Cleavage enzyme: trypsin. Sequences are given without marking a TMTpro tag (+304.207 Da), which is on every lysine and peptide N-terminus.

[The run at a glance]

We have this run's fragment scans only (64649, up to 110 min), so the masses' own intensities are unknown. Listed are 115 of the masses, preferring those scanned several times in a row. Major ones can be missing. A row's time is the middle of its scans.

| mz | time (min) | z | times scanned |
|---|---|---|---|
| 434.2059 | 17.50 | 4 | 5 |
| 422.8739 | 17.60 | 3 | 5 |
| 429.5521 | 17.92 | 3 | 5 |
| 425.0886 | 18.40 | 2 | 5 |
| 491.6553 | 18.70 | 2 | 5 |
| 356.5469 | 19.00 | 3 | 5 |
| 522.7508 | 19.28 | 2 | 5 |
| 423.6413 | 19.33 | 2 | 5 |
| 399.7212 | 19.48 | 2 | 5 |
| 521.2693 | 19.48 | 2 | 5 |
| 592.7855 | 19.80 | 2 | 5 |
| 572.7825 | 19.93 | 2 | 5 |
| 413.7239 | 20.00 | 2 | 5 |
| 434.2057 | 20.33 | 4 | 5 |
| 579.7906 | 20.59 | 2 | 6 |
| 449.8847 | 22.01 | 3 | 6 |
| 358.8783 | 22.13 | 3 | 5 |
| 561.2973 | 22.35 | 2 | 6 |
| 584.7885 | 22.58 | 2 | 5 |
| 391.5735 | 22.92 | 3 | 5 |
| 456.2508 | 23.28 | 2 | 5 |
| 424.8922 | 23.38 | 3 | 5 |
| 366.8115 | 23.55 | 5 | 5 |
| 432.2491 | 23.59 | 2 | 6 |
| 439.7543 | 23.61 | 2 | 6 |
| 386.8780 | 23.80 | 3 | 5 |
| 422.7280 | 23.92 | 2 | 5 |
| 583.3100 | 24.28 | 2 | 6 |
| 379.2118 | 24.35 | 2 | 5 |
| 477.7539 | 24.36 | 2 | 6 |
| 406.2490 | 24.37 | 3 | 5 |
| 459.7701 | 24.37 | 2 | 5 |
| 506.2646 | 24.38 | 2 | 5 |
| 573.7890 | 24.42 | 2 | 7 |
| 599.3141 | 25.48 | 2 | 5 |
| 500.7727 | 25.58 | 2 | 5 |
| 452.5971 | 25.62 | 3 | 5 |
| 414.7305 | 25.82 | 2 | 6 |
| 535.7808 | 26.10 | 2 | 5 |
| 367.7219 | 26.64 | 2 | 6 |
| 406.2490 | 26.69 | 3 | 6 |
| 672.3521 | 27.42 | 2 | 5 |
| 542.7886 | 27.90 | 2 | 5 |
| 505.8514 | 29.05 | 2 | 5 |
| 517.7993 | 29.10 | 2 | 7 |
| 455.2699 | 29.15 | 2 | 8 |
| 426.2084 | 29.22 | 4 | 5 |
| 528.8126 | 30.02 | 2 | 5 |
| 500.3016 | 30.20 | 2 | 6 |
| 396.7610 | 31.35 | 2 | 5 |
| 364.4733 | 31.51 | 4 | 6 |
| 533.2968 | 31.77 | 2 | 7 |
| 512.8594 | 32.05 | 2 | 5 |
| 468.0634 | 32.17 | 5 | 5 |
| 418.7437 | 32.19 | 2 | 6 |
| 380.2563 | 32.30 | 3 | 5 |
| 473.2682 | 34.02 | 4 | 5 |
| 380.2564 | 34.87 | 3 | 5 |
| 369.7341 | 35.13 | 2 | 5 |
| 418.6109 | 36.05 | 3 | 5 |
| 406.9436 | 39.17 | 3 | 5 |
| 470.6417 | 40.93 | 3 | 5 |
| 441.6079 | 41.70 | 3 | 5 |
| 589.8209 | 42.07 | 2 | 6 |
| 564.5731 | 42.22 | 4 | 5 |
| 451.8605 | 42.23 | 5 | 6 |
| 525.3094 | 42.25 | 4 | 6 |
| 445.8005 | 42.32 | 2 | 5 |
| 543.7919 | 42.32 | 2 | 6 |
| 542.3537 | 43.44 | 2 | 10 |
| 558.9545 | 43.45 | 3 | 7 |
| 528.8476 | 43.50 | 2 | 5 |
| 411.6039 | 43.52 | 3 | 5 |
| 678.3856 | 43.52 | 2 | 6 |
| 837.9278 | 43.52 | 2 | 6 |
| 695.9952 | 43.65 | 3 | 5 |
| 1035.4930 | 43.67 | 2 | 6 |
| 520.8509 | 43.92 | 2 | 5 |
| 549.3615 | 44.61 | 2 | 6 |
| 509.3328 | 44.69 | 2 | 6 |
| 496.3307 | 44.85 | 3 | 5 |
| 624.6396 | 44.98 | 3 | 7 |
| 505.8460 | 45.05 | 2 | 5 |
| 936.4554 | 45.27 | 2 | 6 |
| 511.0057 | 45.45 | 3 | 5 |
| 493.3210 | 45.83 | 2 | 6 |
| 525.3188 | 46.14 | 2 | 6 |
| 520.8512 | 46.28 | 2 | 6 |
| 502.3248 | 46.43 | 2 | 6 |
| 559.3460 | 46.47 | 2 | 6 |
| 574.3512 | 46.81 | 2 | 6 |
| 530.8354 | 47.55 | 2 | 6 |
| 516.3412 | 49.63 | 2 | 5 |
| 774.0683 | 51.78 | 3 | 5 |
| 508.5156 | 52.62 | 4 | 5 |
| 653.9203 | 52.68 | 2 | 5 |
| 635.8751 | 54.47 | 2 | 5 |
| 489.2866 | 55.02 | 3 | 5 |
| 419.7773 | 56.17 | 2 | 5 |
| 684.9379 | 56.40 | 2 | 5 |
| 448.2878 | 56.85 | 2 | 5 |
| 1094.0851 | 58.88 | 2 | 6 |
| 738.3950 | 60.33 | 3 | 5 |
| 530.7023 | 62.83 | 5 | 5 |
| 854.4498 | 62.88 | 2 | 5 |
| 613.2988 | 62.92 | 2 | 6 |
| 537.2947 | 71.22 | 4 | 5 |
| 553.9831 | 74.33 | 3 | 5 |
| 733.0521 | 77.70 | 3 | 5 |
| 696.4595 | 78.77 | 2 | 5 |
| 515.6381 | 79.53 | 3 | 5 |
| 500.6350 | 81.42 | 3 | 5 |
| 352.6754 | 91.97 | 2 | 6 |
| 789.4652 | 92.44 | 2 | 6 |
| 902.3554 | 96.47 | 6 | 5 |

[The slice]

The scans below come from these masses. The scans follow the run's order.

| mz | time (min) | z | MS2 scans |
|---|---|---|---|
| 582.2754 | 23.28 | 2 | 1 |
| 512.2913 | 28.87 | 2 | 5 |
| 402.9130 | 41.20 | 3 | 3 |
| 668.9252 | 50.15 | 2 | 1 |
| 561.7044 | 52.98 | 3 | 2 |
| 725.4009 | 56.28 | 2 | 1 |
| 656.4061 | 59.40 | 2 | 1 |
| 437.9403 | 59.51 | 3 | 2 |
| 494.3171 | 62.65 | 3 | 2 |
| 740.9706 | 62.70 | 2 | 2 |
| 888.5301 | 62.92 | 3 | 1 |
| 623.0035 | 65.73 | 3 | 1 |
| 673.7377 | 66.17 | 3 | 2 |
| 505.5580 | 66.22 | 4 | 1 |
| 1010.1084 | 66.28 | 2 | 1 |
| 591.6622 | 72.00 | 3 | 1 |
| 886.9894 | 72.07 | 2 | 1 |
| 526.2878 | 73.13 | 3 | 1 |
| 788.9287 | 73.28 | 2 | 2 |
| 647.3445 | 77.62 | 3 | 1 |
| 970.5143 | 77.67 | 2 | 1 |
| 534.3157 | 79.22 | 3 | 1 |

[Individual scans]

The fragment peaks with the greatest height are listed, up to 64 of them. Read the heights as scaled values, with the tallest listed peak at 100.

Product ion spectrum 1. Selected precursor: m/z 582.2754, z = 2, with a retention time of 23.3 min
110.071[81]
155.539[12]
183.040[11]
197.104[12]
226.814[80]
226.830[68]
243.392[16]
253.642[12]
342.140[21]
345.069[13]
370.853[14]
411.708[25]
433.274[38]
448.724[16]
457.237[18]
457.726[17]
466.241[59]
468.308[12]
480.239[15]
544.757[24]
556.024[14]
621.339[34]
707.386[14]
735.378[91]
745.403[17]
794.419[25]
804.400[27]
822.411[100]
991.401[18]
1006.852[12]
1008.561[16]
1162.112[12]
What it could be:
#1 QMGNSHEG (confidence 85%)
Ions assigned: imm H = 110.071 | y3 = 342.140 | b1 = 433.274 | b6^2 = 480.239 | b7^2 = 544.757 | b3 = 621.339 | a4 = 707.386 | b4 = 735.378 | a5 = 794.419 | b5-H2O = 804.400 | b5 = 822.411

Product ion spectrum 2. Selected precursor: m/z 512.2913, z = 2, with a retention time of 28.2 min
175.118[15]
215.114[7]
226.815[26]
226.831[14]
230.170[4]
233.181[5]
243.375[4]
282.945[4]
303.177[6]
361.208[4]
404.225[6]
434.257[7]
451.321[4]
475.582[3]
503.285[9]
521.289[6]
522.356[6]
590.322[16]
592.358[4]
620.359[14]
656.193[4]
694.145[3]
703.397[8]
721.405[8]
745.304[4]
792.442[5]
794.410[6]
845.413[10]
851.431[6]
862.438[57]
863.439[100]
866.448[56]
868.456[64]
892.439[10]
What it could be:
#1 ESVTAGR (confidence 99%)
Ions assigned: y1 = 175.118 | y2-NH3 = 215.114 | y3 = 303.177 | y4 = 404.225 | b1 = 434.257 | b2 = 521.289 | y6 = 590.322 | a3 = 592.358 | b3 = 620.359 | b4-H2O = 703.397 | b4 = 721.405 | b5 = 792.442

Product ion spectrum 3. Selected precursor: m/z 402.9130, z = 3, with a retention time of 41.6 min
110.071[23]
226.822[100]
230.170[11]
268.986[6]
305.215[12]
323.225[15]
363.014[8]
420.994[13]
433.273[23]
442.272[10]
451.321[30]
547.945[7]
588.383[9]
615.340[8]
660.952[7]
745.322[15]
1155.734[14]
What it could be: no confident match

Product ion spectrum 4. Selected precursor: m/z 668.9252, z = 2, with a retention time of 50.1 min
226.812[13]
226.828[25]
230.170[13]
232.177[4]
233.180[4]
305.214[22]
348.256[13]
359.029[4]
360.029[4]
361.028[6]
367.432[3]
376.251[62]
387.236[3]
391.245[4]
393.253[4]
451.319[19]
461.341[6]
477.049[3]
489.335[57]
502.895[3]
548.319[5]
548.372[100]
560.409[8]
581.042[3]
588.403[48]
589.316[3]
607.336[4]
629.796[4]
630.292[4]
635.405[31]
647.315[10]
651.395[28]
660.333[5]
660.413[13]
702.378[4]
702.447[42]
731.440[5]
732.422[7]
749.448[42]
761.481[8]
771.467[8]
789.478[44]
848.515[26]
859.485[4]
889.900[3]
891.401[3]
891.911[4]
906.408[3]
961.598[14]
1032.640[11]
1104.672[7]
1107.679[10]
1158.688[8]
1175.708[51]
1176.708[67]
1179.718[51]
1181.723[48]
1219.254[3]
What it could be:
#1 ALVNSPK (confidence 99%)
Ions assigned: cleaved tag = 305.214 | a1 = 348.256 | b1 = 376.251 | y1 = 451.319 | a2 = 461.341 | b2 = 489.335 | y2 = 548.372 | a3 = 560.409 | b3 = 588.403 | y3 = 635.405 | p-NH3^2 = 660.413 | b4 = 702.447 | y4-H2O = 731.440 | y4-NH3 = 732.422 | y4 = 749.448 | a5 = 761.481 | b5-H2O = 771.467 | b5 = 789.478 | y5 = 848.515 | y6 = 961.598

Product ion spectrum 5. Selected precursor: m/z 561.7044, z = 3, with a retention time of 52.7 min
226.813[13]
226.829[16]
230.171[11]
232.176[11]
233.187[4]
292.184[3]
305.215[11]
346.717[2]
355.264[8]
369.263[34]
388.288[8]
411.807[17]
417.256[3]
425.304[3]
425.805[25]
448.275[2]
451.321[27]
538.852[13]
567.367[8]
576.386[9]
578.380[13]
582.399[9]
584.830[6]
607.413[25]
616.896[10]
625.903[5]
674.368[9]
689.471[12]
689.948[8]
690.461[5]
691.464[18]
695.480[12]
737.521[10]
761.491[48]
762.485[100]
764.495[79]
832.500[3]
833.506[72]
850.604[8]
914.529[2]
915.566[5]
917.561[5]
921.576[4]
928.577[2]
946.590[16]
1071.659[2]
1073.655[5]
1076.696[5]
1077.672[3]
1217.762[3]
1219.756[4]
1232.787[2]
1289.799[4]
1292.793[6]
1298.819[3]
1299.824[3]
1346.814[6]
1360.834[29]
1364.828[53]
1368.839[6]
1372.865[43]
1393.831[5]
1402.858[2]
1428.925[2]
What it could be:
#1 KLPEGVK (confidence 98%)
Ions assigned: cleaved tag = 305.215 | b1^2 = 369.263 | y5^2 = 417.256 | b2^2 = 425.805 | y1 = 451.321 | b4^2 = 538.852 | b5^2 = 567.367 | y3 = 607.413 | b6^2 = 616.896 | b1 = 737.521 | y5 = 833.506 | b2 = 850.604 | y6-H2O = 928.577 | y6 = 946.590 | b4 = 1076.696 | b6 = 1232.787

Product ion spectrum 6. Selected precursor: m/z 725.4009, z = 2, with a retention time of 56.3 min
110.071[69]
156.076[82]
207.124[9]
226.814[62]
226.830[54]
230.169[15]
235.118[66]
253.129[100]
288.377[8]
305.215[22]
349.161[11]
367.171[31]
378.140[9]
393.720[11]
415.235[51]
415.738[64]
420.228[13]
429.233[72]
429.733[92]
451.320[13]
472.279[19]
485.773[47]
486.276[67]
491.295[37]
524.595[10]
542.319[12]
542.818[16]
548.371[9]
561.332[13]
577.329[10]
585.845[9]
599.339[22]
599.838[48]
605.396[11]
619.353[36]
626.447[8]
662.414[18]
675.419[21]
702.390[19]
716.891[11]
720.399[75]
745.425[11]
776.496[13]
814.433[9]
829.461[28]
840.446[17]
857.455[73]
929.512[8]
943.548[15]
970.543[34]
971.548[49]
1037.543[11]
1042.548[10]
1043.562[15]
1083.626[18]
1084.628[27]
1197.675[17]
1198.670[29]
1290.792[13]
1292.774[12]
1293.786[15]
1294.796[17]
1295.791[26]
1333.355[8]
What it could be:
#1 WQTHLINPH (confidence 99%)
Ions assigned: imm H = 110.071 | y1 = 156.076 | y2-H2O = 235.118 | y2 = 253.129 | cleaved tag = 305.215 | y3-H2O = 349.161 | y3 = 367.171 | b4-H2O^2 = 420.228 | b4^2 = 429.233 | b5^2 = 485.773 | b1 = 491.295 | b6^2 = 542.319 | b7^2 = 599.339 | b2 = 619.353 | b3-H2O = 702.390 | p-NH3^2 = 716.891 | b3 = 720.399 | a4 = 829.461 | b4 = 857.455 | b5 = 970.543 | b6 = 1083.626 | b7 = 1197.675

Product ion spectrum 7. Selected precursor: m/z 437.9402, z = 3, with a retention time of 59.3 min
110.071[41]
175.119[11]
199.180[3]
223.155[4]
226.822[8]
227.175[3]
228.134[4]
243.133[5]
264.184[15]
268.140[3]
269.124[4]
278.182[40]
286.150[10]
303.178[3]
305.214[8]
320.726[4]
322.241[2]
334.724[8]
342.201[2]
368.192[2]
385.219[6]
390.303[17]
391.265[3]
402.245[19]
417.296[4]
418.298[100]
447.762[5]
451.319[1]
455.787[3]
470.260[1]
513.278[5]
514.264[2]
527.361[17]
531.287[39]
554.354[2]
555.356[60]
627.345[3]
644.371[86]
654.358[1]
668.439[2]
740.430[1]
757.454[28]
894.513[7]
What it could be:
#1 LHILEVQR (confidence 99%)
Ions assigned: imm H = 110.071 | y1 = 175.119 | int IL-CO = 199.180 | int IL = 227.175 | int VQ = 228.134 | int LE = 243.133 | b2^2 = 278.182 | y2-NH3 = 286.150 | y2 = 303.178 | cleaved tag = 305.214 | b3^2 = 334.724 | int LEV = 342.201 | y3-NH3 = 385.219 | a1 = 390.303 | b4^2 = 391.265 | y3 = 402.245 | b1 = 418.298 | y7^2 = 447.762 | b5^2 = 455.787 | int LEVQ = 470.260 | y4-H2O = 513.278 | y4-NH3 = 514.264 | a2 = 527.361 | y4 = 531.287 | b2 = 555.356 | y5-NH3 = 627.345 | y5 = 644.371 | b3 = 668.439 | y6-NH3 = 740.430 | y6 = 757.454 | y7 = 894.513

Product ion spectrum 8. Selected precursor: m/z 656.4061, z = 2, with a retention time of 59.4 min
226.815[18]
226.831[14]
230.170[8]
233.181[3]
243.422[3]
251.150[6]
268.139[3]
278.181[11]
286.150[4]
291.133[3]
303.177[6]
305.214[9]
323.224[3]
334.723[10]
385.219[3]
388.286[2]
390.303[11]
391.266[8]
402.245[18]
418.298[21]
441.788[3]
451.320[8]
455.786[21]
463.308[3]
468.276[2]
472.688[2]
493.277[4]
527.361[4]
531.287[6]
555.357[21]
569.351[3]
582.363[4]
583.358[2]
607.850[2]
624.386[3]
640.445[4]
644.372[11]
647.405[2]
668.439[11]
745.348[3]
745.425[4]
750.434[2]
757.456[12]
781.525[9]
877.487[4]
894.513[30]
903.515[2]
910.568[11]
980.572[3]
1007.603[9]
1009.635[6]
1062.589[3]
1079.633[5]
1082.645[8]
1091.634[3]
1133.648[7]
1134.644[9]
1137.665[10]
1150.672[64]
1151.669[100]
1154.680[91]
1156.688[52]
The same neutral mass as scan 7, at another charge and at about the same time. Shared peaks include scan 7's b4^2, b5^2, y2, y3, y4, y5, y6 and y7.
What it could be:
#1 LHILEVQR (confidence 99%)
Ions assigned: y2-NH3 = 286.150 | y2 = 303.177 | cleaved tag = 305.214 | y3-NH3 = 385.219 | a1 = 390.303 | b4^2 = 391.266 | y3 = 402.245 | b1 = 418.298 | b5^2 = 455.786 | int HILE = 493.277 | a2 = 527.361 | y4 = 531.287 | b2 = 555.357 | b7^2 = 569.351 | a3 = 640.445 | y5 = 644.372 | p-H2O^2 = 647.405 | b3 = 668.439 | y6 = 757.456 | b4 = 781.525 | y7-NH3 = 877.487 | y7 = 894.513 | b5 = 910.568 | b6 = 1009.635

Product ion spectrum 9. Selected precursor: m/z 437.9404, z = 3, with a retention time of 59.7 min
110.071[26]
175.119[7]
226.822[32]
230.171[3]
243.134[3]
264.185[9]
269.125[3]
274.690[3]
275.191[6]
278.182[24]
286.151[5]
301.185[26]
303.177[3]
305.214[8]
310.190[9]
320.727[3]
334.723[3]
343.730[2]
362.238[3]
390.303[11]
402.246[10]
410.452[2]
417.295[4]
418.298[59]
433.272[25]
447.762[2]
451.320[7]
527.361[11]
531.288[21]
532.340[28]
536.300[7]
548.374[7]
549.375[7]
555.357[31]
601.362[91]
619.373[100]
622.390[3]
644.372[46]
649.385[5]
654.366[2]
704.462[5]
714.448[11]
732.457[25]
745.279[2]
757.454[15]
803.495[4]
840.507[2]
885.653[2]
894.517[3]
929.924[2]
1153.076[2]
The same precursor as scan 7 and at about the same time. Shared peaks include that scan's y1, y2, y3, y4, y5, y6, y7 and y7^2.
What it could be:
#1 LHILEVQR (confidence 99%)
Ions assigned: imm H = 110.071 | y1 = 175.119 | b2^2 = 278.182 | y2-NH3 = 286.151 | y2 = 303.177 | cleaved tag = 305.214 | b3^2 = 334.723 | a1 = 390.303 | y3 = 402.246 | b1 = 418.298 | y7^2 = 447.762 | a2 = 527.361 | y4 = 531.288 | b2 = 555.357 | y5 = 644.372 | y6 = 757.454 | y7 = 894.517

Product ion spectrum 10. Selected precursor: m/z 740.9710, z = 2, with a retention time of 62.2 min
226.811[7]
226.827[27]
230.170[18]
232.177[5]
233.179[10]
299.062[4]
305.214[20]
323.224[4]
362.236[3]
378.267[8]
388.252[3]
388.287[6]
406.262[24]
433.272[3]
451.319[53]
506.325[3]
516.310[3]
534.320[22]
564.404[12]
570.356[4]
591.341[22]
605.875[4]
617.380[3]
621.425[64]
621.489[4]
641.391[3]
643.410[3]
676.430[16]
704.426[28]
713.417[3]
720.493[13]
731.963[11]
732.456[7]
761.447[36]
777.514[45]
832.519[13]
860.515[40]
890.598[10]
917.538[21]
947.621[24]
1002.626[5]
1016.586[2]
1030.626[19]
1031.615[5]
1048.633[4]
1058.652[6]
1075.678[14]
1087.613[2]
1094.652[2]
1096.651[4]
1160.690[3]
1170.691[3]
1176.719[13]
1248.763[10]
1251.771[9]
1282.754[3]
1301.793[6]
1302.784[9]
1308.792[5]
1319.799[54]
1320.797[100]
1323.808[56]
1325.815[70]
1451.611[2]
What it could be:
#1 TQGLGVGLK (confidence 99%)
Ions assigned: cleaved tag = 305.214 | a1 = 378.267 | b1 = 406.262 | y1 = 451.319 | a2 = 506.325 | b2-H2O = 516.310 | b2 = 534.320 | y2 = 564.404 | b3 = 591.341 | y3 = 621.425 | a4 = 676.430 | b4 = 704.426 | y4 = 720.493 | p-H2O^2 = 731.963 | p-NH3^2 = 732.456 | b5 = 761.447 | y5 = 777.514 | a6 = 832.519 | b6 = 860.515 | y6 = 890.598 | b7 = 917.538 | y7 = 947.621 | a8 = 1002.626 | b8 = 1030.626 | y8-NH3 = 1058.652 | y8 = 1075.678

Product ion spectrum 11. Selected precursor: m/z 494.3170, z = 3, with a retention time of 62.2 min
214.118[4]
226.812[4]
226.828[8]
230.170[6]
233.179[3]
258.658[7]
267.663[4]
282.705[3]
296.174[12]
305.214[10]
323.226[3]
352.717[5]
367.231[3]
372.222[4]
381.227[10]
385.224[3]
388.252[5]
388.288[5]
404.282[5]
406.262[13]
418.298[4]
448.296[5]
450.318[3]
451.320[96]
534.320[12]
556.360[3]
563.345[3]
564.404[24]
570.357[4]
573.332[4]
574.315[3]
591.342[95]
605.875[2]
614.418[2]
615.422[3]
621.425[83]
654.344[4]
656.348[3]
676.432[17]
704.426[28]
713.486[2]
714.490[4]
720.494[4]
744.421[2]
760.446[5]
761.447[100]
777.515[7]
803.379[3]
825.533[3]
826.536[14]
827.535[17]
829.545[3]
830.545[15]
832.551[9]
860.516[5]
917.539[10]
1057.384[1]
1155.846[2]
Same neutral mass as scan 10, at another charge and at about the same time. The peaks in common include scan 10's b5, b6, b7, y1, y2, y3, y4 and y5.
What it could be:
#1 TQGLGVGLK (confidence 99%)
Ions assigned: int GVG = 214.118 | y2^2 = 282.705 | cleaved tag = 305.214 | b1 = 406.262 | y1 = 451.320 | b2 = 534.320 | a3 = 563.345 | y2 = 564.404 | b3-H2O = 573.332 | b3-NH3 = 574.315 | b3 = 591.342 | y3 = 621.425 | a4 = 676.432 | b4 = 704.426 | y4 = 720.494 | b5-NH3 = 744.421 | b5 = 761.447 | y5 = 777.515 | b6 = 860.516 | b7 = 917.539

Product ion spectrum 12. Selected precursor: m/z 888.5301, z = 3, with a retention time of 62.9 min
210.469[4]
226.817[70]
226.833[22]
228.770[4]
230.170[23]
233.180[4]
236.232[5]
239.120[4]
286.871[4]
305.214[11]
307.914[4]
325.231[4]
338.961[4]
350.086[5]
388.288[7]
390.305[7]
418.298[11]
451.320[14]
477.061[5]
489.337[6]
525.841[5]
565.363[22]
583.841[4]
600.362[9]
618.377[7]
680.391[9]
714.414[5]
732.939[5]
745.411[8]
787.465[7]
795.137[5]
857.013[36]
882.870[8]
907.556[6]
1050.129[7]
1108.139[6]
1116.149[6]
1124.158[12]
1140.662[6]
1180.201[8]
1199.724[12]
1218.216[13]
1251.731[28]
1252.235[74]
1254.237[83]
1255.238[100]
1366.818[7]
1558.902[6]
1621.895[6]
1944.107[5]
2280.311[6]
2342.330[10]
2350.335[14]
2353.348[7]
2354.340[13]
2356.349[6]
What it could be: not identified

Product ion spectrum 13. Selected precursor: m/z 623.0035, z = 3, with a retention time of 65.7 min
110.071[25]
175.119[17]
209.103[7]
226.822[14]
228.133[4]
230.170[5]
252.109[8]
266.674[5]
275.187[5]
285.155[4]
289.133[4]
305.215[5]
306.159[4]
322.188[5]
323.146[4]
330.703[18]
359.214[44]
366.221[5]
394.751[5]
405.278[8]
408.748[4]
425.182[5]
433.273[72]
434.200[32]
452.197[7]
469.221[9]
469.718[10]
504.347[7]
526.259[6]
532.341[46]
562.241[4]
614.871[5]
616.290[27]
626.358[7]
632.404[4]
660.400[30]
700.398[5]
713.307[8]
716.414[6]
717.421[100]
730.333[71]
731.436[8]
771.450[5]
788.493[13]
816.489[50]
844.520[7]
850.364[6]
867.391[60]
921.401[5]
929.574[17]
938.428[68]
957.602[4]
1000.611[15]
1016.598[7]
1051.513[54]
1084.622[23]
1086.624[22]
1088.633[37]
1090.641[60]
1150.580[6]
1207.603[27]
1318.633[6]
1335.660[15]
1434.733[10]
What it could be:
#1 QVQGVLAHNFYMR (confidence 99%)
Ions assigned: imm H = 110.071 | y1 = 175.119 | int AH = 209.103 | int VQ = 228.133 | int HN = 252.109 | int VQG = 285.155 | y2-NH3 = 289.133 | cleaved tag = 305.215 | y2 = 306.159 | int LAH = 322.188 | int AHN = 323.146 | a1 = 405.278 | int NFY = 425.182 | b1 = 433.273 | y6^2 = 434.200 | y3-NH3 = 452.197 | y3 = 469.221 | y7^2 = 469.718 | a2 = 504.347 | y8^2 = 526.259 | b2 = 532.341 | int HNFY = 562.241 | y4 = 616.290 | b9^2 = 626.358 | a3 = 632.404 | b3 = 660.400 | b4-NH3 = 700.398 | y5-NH3 = 713.307 | b4 = 717.421 | y5 = 730.333 | a5 = 788.493 | b5 = 816.489 | y6-NH3 = 850.364 | y6 = 867.391 | y7-NH3 = 921.401 | b6 = 929.574 | y7 = 938.428 | b7 = 1000.611 | y8 = 1051.513 | y9 = 1150.580 | y10 = 1207.603 | y11-NH3 = 1318.633 | y11 = 1335.660 | y12 = 1434.733
Likely interfering peptide: GIANALLNR, 2+, precursor 623.38. Ions: b5 = 731.436 | y7 = 771.450 | b6 = 844.520 | b7 = 957.602

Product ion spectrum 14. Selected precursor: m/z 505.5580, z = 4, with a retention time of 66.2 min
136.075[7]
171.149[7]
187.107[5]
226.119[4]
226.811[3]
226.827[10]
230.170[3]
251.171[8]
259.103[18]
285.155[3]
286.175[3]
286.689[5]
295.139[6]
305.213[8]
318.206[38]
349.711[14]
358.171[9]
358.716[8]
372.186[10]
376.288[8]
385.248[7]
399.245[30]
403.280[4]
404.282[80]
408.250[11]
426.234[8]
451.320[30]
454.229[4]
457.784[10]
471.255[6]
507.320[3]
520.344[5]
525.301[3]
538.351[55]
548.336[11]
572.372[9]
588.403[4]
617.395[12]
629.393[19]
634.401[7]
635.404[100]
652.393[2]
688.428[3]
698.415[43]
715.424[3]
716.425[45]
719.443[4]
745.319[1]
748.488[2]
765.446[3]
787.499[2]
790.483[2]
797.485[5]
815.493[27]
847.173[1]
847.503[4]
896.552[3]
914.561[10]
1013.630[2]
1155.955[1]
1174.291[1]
What it could be:
#1 VPAGSVVVSGNLPSK (confidence 99%)
Ions assigned: int SV = 187.107 | int PAG = 226.119 | int SGN = 259.103 | int GNL = 285.155 | int SVV = 286.175 | cleaved tag = 305.213 | y3^2 = 318.206 | int VSGN = 358.171 | int SGNL = 372.186 | a1 = 376.288 | b1 = 404.282 | y1 = 451.320 | y2-H2O = 520.344 | y2 = 538.351 | b3 = 572.372 | y3-H2O = 617.395 | b4 = 629.393 | y3 = 635.404 | y10^2 = 652.393 | a5 = 688.428 | b5-H2O = 698.415 | y12-H2O^2 = 715.424 | b5 = 716.425 | y4 = 748.488 | a6 = 787.499 | b6-H2O = 797.485 | b6 = 815.493 | b7-H2O = 896.552 | b7 = 914.561 | b8 = 1013.630

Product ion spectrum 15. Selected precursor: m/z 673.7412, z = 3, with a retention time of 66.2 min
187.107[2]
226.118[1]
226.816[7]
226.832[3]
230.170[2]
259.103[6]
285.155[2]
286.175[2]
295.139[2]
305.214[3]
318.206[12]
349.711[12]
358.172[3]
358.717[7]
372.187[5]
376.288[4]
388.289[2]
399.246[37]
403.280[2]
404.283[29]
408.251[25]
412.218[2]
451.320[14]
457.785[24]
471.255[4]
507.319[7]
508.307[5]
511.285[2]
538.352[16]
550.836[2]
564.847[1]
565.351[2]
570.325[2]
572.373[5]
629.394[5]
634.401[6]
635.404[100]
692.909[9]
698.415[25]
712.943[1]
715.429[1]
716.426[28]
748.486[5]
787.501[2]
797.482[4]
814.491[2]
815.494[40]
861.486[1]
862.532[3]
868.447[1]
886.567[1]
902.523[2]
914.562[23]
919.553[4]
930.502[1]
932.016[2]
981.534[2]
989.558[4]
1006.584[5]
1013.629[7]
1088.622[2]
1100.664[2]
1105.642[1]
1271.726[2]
The same neutral mass as scan 14, at another charge and at about the same time. Recurring here: that scan's b6, b7, b8, y1, y2, y3, y3^2 and y4.
What it could be:
#1 VPAGSVVVSGNLPSK (confidence 99%)
Ions assigned: int SV = 187.107 | int PAG = 226.118 | int SGN = 259.103 | int GNL = 285.155 | int SVV = 286.175 | cleaved tag = 305.214 | y3^2 = 318.206 | int VSGN = 358.172 | int SGNL = 372.187 | a1 = 376.288 | b1 = 404.283 | int NLPS = 412.218 | y1 = 451.320 | int PAGSVV = 511.285 | y2 = 538.352 | b3 = 572.373 | b4 = 629.394 | y3 = 635.404 | b5-H2O = 698.415 | b5 = 716.426 | y4 = 748.486 | a6 = 787.501 | b6-H2O = 797.482 | b6 = 815.494 | y5 = 862.532 | a7 = 886.567 | y6-NH3 = 902.523 | b7 = 914.562 | y6 = 919.553 | y7-NH3 = 989.558 | y7 = 1006.584 | b8 = 1013.629 | y8-NH3 = 1088.622 | b9 = 1100.664 | b11 = 1271.726

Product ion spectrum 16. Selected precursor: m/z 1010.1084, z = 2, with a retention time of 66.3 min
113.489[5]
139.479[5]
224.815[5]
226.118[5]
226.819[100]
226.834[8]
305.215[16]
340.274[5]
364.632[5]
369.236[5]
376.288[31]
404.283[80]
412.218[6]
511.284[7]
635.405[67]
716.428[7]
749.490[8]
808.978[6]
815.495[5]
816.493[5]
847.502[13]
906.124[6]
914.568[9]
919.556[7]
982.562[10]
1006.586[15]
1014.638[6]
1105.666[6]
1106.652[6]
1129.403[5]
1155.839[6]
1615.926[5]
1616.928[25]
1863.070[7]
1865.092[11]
The same neutral mass as scan 15, at another charge and at about the same time. Recurring here: scan 15's b1, b5, b6, b7, y3, y6 and y7.
What it could be:
#1 VPAGSVVVSGNLPSK (confidence 99%)
Ions assigned: int PAG = 226.118 | cleaved tag = 305.215 | a1 = 376.288 | b1 = 404.283 | int NLPS = 412.218 | int PAGSVV = 511.284 | y3 = 635.405 | b5 = 716.428 | b6 = 815.495 | b7 = 914.568 | y6 = 919.556 | y7 = 1006.586 | y8 = 1105.666 | y14 = 1615.926

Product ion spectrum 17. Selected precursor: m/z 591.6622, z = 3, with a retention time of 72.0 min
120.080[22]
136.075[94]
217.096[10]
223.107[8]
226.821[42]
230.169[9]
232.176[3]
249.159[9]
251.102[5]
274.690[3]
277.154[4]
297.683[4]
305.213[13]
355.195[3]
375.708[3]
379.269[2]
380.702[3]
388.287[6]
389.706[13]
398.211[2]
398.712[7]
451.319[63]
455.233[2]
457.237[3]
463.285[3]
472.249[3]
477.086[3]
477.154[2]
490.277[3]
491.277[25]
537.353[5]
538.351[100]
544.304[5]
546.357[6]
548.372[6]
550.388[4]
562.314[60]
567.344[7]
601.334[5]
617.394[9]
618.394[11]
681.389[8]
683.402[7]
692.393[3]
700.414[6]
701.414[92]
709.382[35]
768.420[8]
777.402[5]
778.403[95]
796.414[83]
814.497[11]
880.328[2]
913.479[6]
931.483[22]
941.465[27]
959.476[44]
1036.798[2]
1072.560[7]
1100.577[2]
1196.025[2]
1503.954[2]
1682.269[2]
What it could be:
#1 GEAFSYIYSK (confidence 99%)
Ions assigned: imm F = 120.080 | imm Y = 136.075 | int SY-CO = 223.107 | int YI-CO = 249.159 | int SY = 251.102 | int YI = 277.154 | cleaved tag = 305.213 | y1 = 451.319 | a2 = 463.285 | b2 = 491.277 | y2 = 538.351 | b3-H2O = 544.304 | b3 = 562.314 | a4 = 681.389 | y3-H2O = 683.402 | y3 = 701.414 | b4 = 709.382 | a5 = 768.420 | b5-H2O = 778.403 | b5 = 796.414 | y4 = 814.497 | a6 = 931.483 | b6-H2O = 941.465 | b6 = 959.476 | b7 = 1072.560

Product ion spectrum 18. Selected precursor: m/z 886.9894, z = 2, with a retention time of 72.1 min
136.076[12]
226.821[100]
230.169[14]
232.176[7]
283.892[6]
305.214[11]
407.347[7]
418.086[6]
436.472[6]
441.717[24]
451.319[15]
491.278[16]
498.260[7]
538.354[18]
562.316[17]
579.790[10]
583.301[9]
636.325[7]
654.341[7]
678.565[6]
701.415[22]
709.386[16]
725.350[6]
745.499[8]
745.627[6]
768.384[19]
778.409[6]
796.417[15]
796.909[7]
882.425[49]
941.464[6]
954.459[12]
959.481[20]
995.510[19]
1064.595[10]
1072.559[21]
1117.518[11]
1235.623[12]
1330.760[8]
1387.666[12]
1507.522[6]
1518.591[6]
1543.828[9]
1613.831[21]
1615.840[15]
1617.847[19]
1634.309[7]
The same neutral mass as scan 17, at another charge and at about the same time. The peaks in common include that scan's b3, b4, b5, b6, b7, y1, y2 and y3.
What it could be:
#1 GEAFSYIYSK (confidence 99%)
Ions assigned: imm Y = 136.076 | cleaved tag = 305.214 | y1 = 451.319 | b2 = 491.278 | y2 = 538.354 | b3 = 562.316 | y3 = 701.415 | b4 = 709.386 | b5-H2O = 778.409 | b5 = 796.417 | b6-H2O = 941.464 | b6 = 959.481 | y6 = 1064.595 | b7 = 1072.559 | b8 = 1235.623
Likely interfering peptide: YDANNIYLAAQYTQTYNATR, 3+, precursor 886.78. Ions: b2 = 583.301 | b3 = 654.341 | b4 = 768.384 | b5 = 882.425 | y8 = 954.459 | b6 = 995.510 | y12 = 1387.666

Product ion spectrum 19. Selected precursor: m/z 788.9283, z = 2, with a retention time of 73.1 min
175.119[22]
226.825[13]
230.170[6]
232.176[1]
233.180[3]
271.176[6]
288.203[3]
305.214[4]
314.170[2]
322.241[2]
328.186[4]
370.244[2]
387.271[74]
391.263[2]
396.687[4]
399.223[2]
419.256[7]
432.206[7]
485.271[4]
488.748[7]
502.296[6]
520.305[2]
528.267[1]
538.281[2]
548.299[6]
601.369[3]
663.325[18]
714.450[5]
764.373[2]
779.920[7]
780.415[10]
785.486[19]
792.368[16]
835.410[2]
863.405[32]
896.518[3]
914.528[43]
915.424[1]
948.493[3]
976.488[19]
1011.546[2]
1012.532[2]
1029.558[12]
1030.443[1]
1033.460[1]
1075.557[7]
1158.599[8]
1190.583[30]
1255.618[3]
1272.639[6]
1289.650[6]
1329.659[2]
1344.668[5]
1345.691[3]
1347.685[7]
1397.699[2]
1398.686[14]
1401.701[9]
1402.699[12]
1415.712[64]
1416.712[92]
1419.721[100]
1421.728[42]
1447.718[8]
What it could be:
#1 NEDEALVDVLR (confidence 99%)
Ions assigned: y1 = 175.119 | y2-NH3 = 271.176 | y2 = 288.203 | cleaved tag = 305.214 | int EAL = 314.170 | int LVD = 328.186 | y3-NH3 = 370.244 | y3 = 387.271 | a1 = 391.263 | int ALVD = 399.223 | b1 = 419.256 | y4-NH3 = 485.271 | y4 = 502.296 | a2 = 520.305 | b2 = 548.299 | y5 = 601.369 | b3 = 663.325 | y6 = 714.450 | a4 = 764.373 | p-H2O^2 = 779.920 | p-NH3^2 = 780.415 | y7 = 785.486 | b4 = 792.368 | a5 = 835.410 | b5 = 863.405 | y8-H2O = 896.518 | y8 = 914.528 | a6 = 948.493 | b6 = 976.488 | y9-H2O = 1011.546 | y9-NH3 = 1012.532 | y9 = 1029.558 | b7 = 1075.557 | y10 = 1158.599 | b8 = 1190.583 | b9 = 1289.650

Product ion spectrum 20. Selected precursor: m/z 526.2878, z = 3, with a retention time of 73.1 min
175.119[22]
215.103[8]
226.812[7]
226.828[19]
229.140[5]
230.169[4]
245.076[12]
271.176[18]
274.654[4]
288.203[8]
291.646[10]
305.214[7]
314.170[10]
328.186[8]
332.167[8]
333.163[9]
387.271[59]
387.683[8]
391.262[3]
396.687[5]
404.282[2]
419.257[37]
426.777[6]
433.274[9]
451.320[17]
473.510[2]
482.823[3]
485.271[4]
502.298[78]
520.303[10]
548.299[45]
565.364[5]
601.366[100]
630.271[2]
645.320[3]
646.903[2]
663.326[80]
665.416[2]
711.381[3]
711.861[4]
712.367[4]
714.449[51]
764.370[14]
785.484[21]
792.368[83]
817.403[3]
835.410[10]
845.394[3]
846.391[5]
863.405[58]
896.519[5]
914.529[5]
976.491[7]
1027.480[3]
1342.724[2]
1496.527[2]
Same neutral mass as scan 19, in a different charge state and at about the same time. The peaks in common include scan 19's y1, y2, y3, y4, y5, y6, y7 and y8.
What it could be:
#1 NEDEALVDVLR (confidence 99%)
Ions assigned: y1 = 175.119 | int VD = 215.103 | int ED = 245.076 | y2-NH3 = 271.176 | y2 = 288.203 | cleaved tag = 305.214 | int EAL = 314.170 | int LVD = 328.186 | y3 = 387.271 | a1 = 391.262 | b1 = 419.257 | y4-NH3 = 485.271 | y4 = 502.298 | a2 = 520.303 | b2 = 548.299 | y5 = 601.366 | b3-H2O = 645.320 | b3 = 663.326 | y6 = 714.449 | a4 = 764.370 | y7 = 785.484 | b4 = 792.368 | a5 = 835.410 | b5-H2O = 845.394 | b5 = 863.405 | y8-H2O = 896.519 | y8 = 914.529 | b6 = 976.491

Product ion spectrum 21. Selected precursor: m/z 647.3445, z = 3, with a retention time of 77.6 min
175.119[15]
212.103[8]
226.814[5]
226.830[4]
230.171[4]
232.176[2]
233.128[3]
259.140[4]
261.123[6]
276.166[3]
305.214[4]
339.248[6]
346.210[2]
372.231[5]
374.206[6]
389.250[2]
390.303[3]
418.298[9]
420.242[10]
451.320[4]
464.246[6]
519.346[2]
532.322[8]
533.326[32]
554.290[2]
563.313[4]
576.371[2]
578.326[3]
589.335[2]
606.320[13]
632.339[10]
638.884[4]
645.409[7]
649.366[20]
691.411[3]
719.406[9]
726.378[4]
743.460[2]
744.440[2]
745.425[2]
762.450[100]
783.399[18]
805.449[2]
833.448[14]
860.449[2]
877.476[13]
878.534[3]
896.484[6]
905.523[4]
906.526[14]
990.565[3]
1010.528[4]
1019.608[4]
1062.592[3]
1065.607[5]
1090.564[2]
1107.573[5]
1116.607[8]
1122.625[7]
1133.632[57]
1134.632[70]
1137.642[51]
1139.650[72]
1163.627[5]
What it could be:
#1 DWLNPNLGYVTTSR (confidence 95%)
Ions assigned: y1 = 175.119 | cleaved tag = 305.214 | b1 = 420.242 | y4 = 464.246 | y10^2 = 554.290 | y5 = 563.313 | a2 = 578.326 | b2 = 606.320 | a3 = 691.411 | b3 = 719.406 | y6 = 726.378 | y7 = 783.399 | a4 = 805.449 | b4 = 833.448 | y8 = 896.484 | y9 = 1010.528 | y10 = 1107.573
Likely interfering peptide: IDIPYITR, 2+, precursor 647.89. Ions: y2 = 276.166 | y3 = 389.250 | b2 = 533.326 | y5 = 649.366 | b4 = 743.460 | y6 = 762.450 | y7 = 877.476 | b5 = 906.526 | b6 = 1019.608

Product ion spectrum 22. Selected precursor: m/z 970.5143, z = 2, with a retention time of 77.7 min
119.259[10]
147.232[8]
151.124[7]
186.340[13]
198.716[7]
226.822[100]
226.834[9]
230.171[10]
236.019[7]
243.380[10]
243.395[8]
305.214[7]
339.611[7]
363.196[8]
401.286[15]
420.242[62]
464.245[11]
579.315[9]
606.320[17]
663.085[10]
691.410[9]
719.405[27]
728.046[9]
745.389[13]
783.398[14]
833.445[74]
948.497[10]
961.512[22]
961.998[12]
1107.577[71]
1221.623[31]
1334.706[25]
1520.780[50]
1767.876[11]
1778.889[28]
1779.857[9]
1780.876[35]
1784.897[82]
The same neutral mass as scan 21, at another charge and at about the same time. Recurring here: scan 21's b1, b2, b3, b4, y4, y7 and y10.
What it could be:
#1 DWLNPNLGYVTTSR (confidence 99%)
Ions assigned: cleaved tag = 305.214 | y3 = 363.196 | b1 = 420.242 | y4 = 464.245 | b2 = 606.320 | a3 = 691.410 | b3 = 719.405 | y7 = 783.398 | b4 = 833.445 | p-H2O^2 = 961.512 | p-NH3^2 = 961.998 | y10 = 1107.577 | y11 = 1221.623 | y12 = 1334.706 | y13 = 1520.780

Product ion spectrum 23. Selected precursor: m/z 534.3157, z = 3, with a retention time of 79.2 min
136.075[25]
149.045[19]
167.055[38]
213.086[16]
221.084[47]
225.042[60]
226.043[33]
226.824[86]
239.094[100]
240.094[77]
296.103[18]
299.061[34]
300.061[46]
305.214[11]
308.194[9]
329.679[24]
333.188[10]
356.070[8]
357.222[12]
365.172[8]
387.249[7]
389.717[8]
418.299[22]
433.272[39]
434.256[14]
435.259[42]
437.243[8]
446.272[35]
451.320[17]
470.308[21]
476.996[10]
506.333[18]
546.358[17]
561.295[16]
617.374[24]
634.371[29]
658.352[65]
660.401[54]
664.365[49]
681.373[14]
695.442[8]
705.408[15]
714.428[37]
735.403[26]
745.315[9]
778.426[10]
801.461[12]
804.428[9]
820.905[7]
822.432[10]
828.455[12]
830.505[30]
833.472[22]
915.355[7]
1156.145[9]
What it could be:
#1 QLNLGLPDLASR (confidence 99%)
Ions assigned: cleaved tag = 305.214 | y6^2 = 329.679 | y3 = 333.188 | b1 = 433.272 | y4 = 446.272 | b2 = 546.358 | y5 = 561.295 | y6 = 658.352 | b3 = 660.401 | y8 = 828.455 | b5 = 830.505

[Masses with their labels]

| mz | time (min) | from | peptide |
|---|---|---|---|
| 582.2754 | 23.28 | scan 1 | QMGNSHEG |
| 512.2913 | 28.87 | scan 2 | ESVTAGR |
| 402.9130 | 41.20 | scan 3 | unknown |
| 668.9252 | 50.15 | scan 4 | ALVNSPK |
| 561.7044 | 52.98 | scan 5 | KLPEGVK |
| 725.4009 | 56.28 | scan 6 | WQTHLINPH |
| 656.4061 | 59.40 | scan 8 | LHILEVQR |
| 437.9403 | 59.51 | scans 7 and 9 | LHILEVQR |
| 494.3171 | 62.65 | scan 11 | TQGLGVGLK |
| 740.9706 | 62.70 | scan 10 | TQGLGVGLK |
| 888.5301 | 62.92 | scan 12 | unknown |
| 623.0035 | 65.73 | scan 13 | QVQGVLAHNFYMR |
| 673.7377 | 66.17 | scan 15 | VPAGSVVVSGNLPSK |
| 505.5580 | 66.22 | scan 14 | VPAGSVVVSGNLPSK |
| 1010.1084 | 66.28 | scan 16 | VPAGSVVVSGNLPSK |
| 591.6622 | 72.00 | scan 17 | GEAFSYIYSK |
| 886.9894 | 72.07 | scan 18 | GEAFSYIYSK |
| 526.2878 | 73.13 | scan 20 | NEDEALVDVLR |
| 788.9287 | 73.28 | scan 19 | NEDEALVDVLR |
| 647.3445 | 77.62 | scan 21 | DWLNPNLGYVTTSR |
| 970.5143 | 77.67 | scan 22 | DWLNPNLGYVTTSR |
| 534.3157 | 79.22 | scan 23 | QLNLGLPDLASR |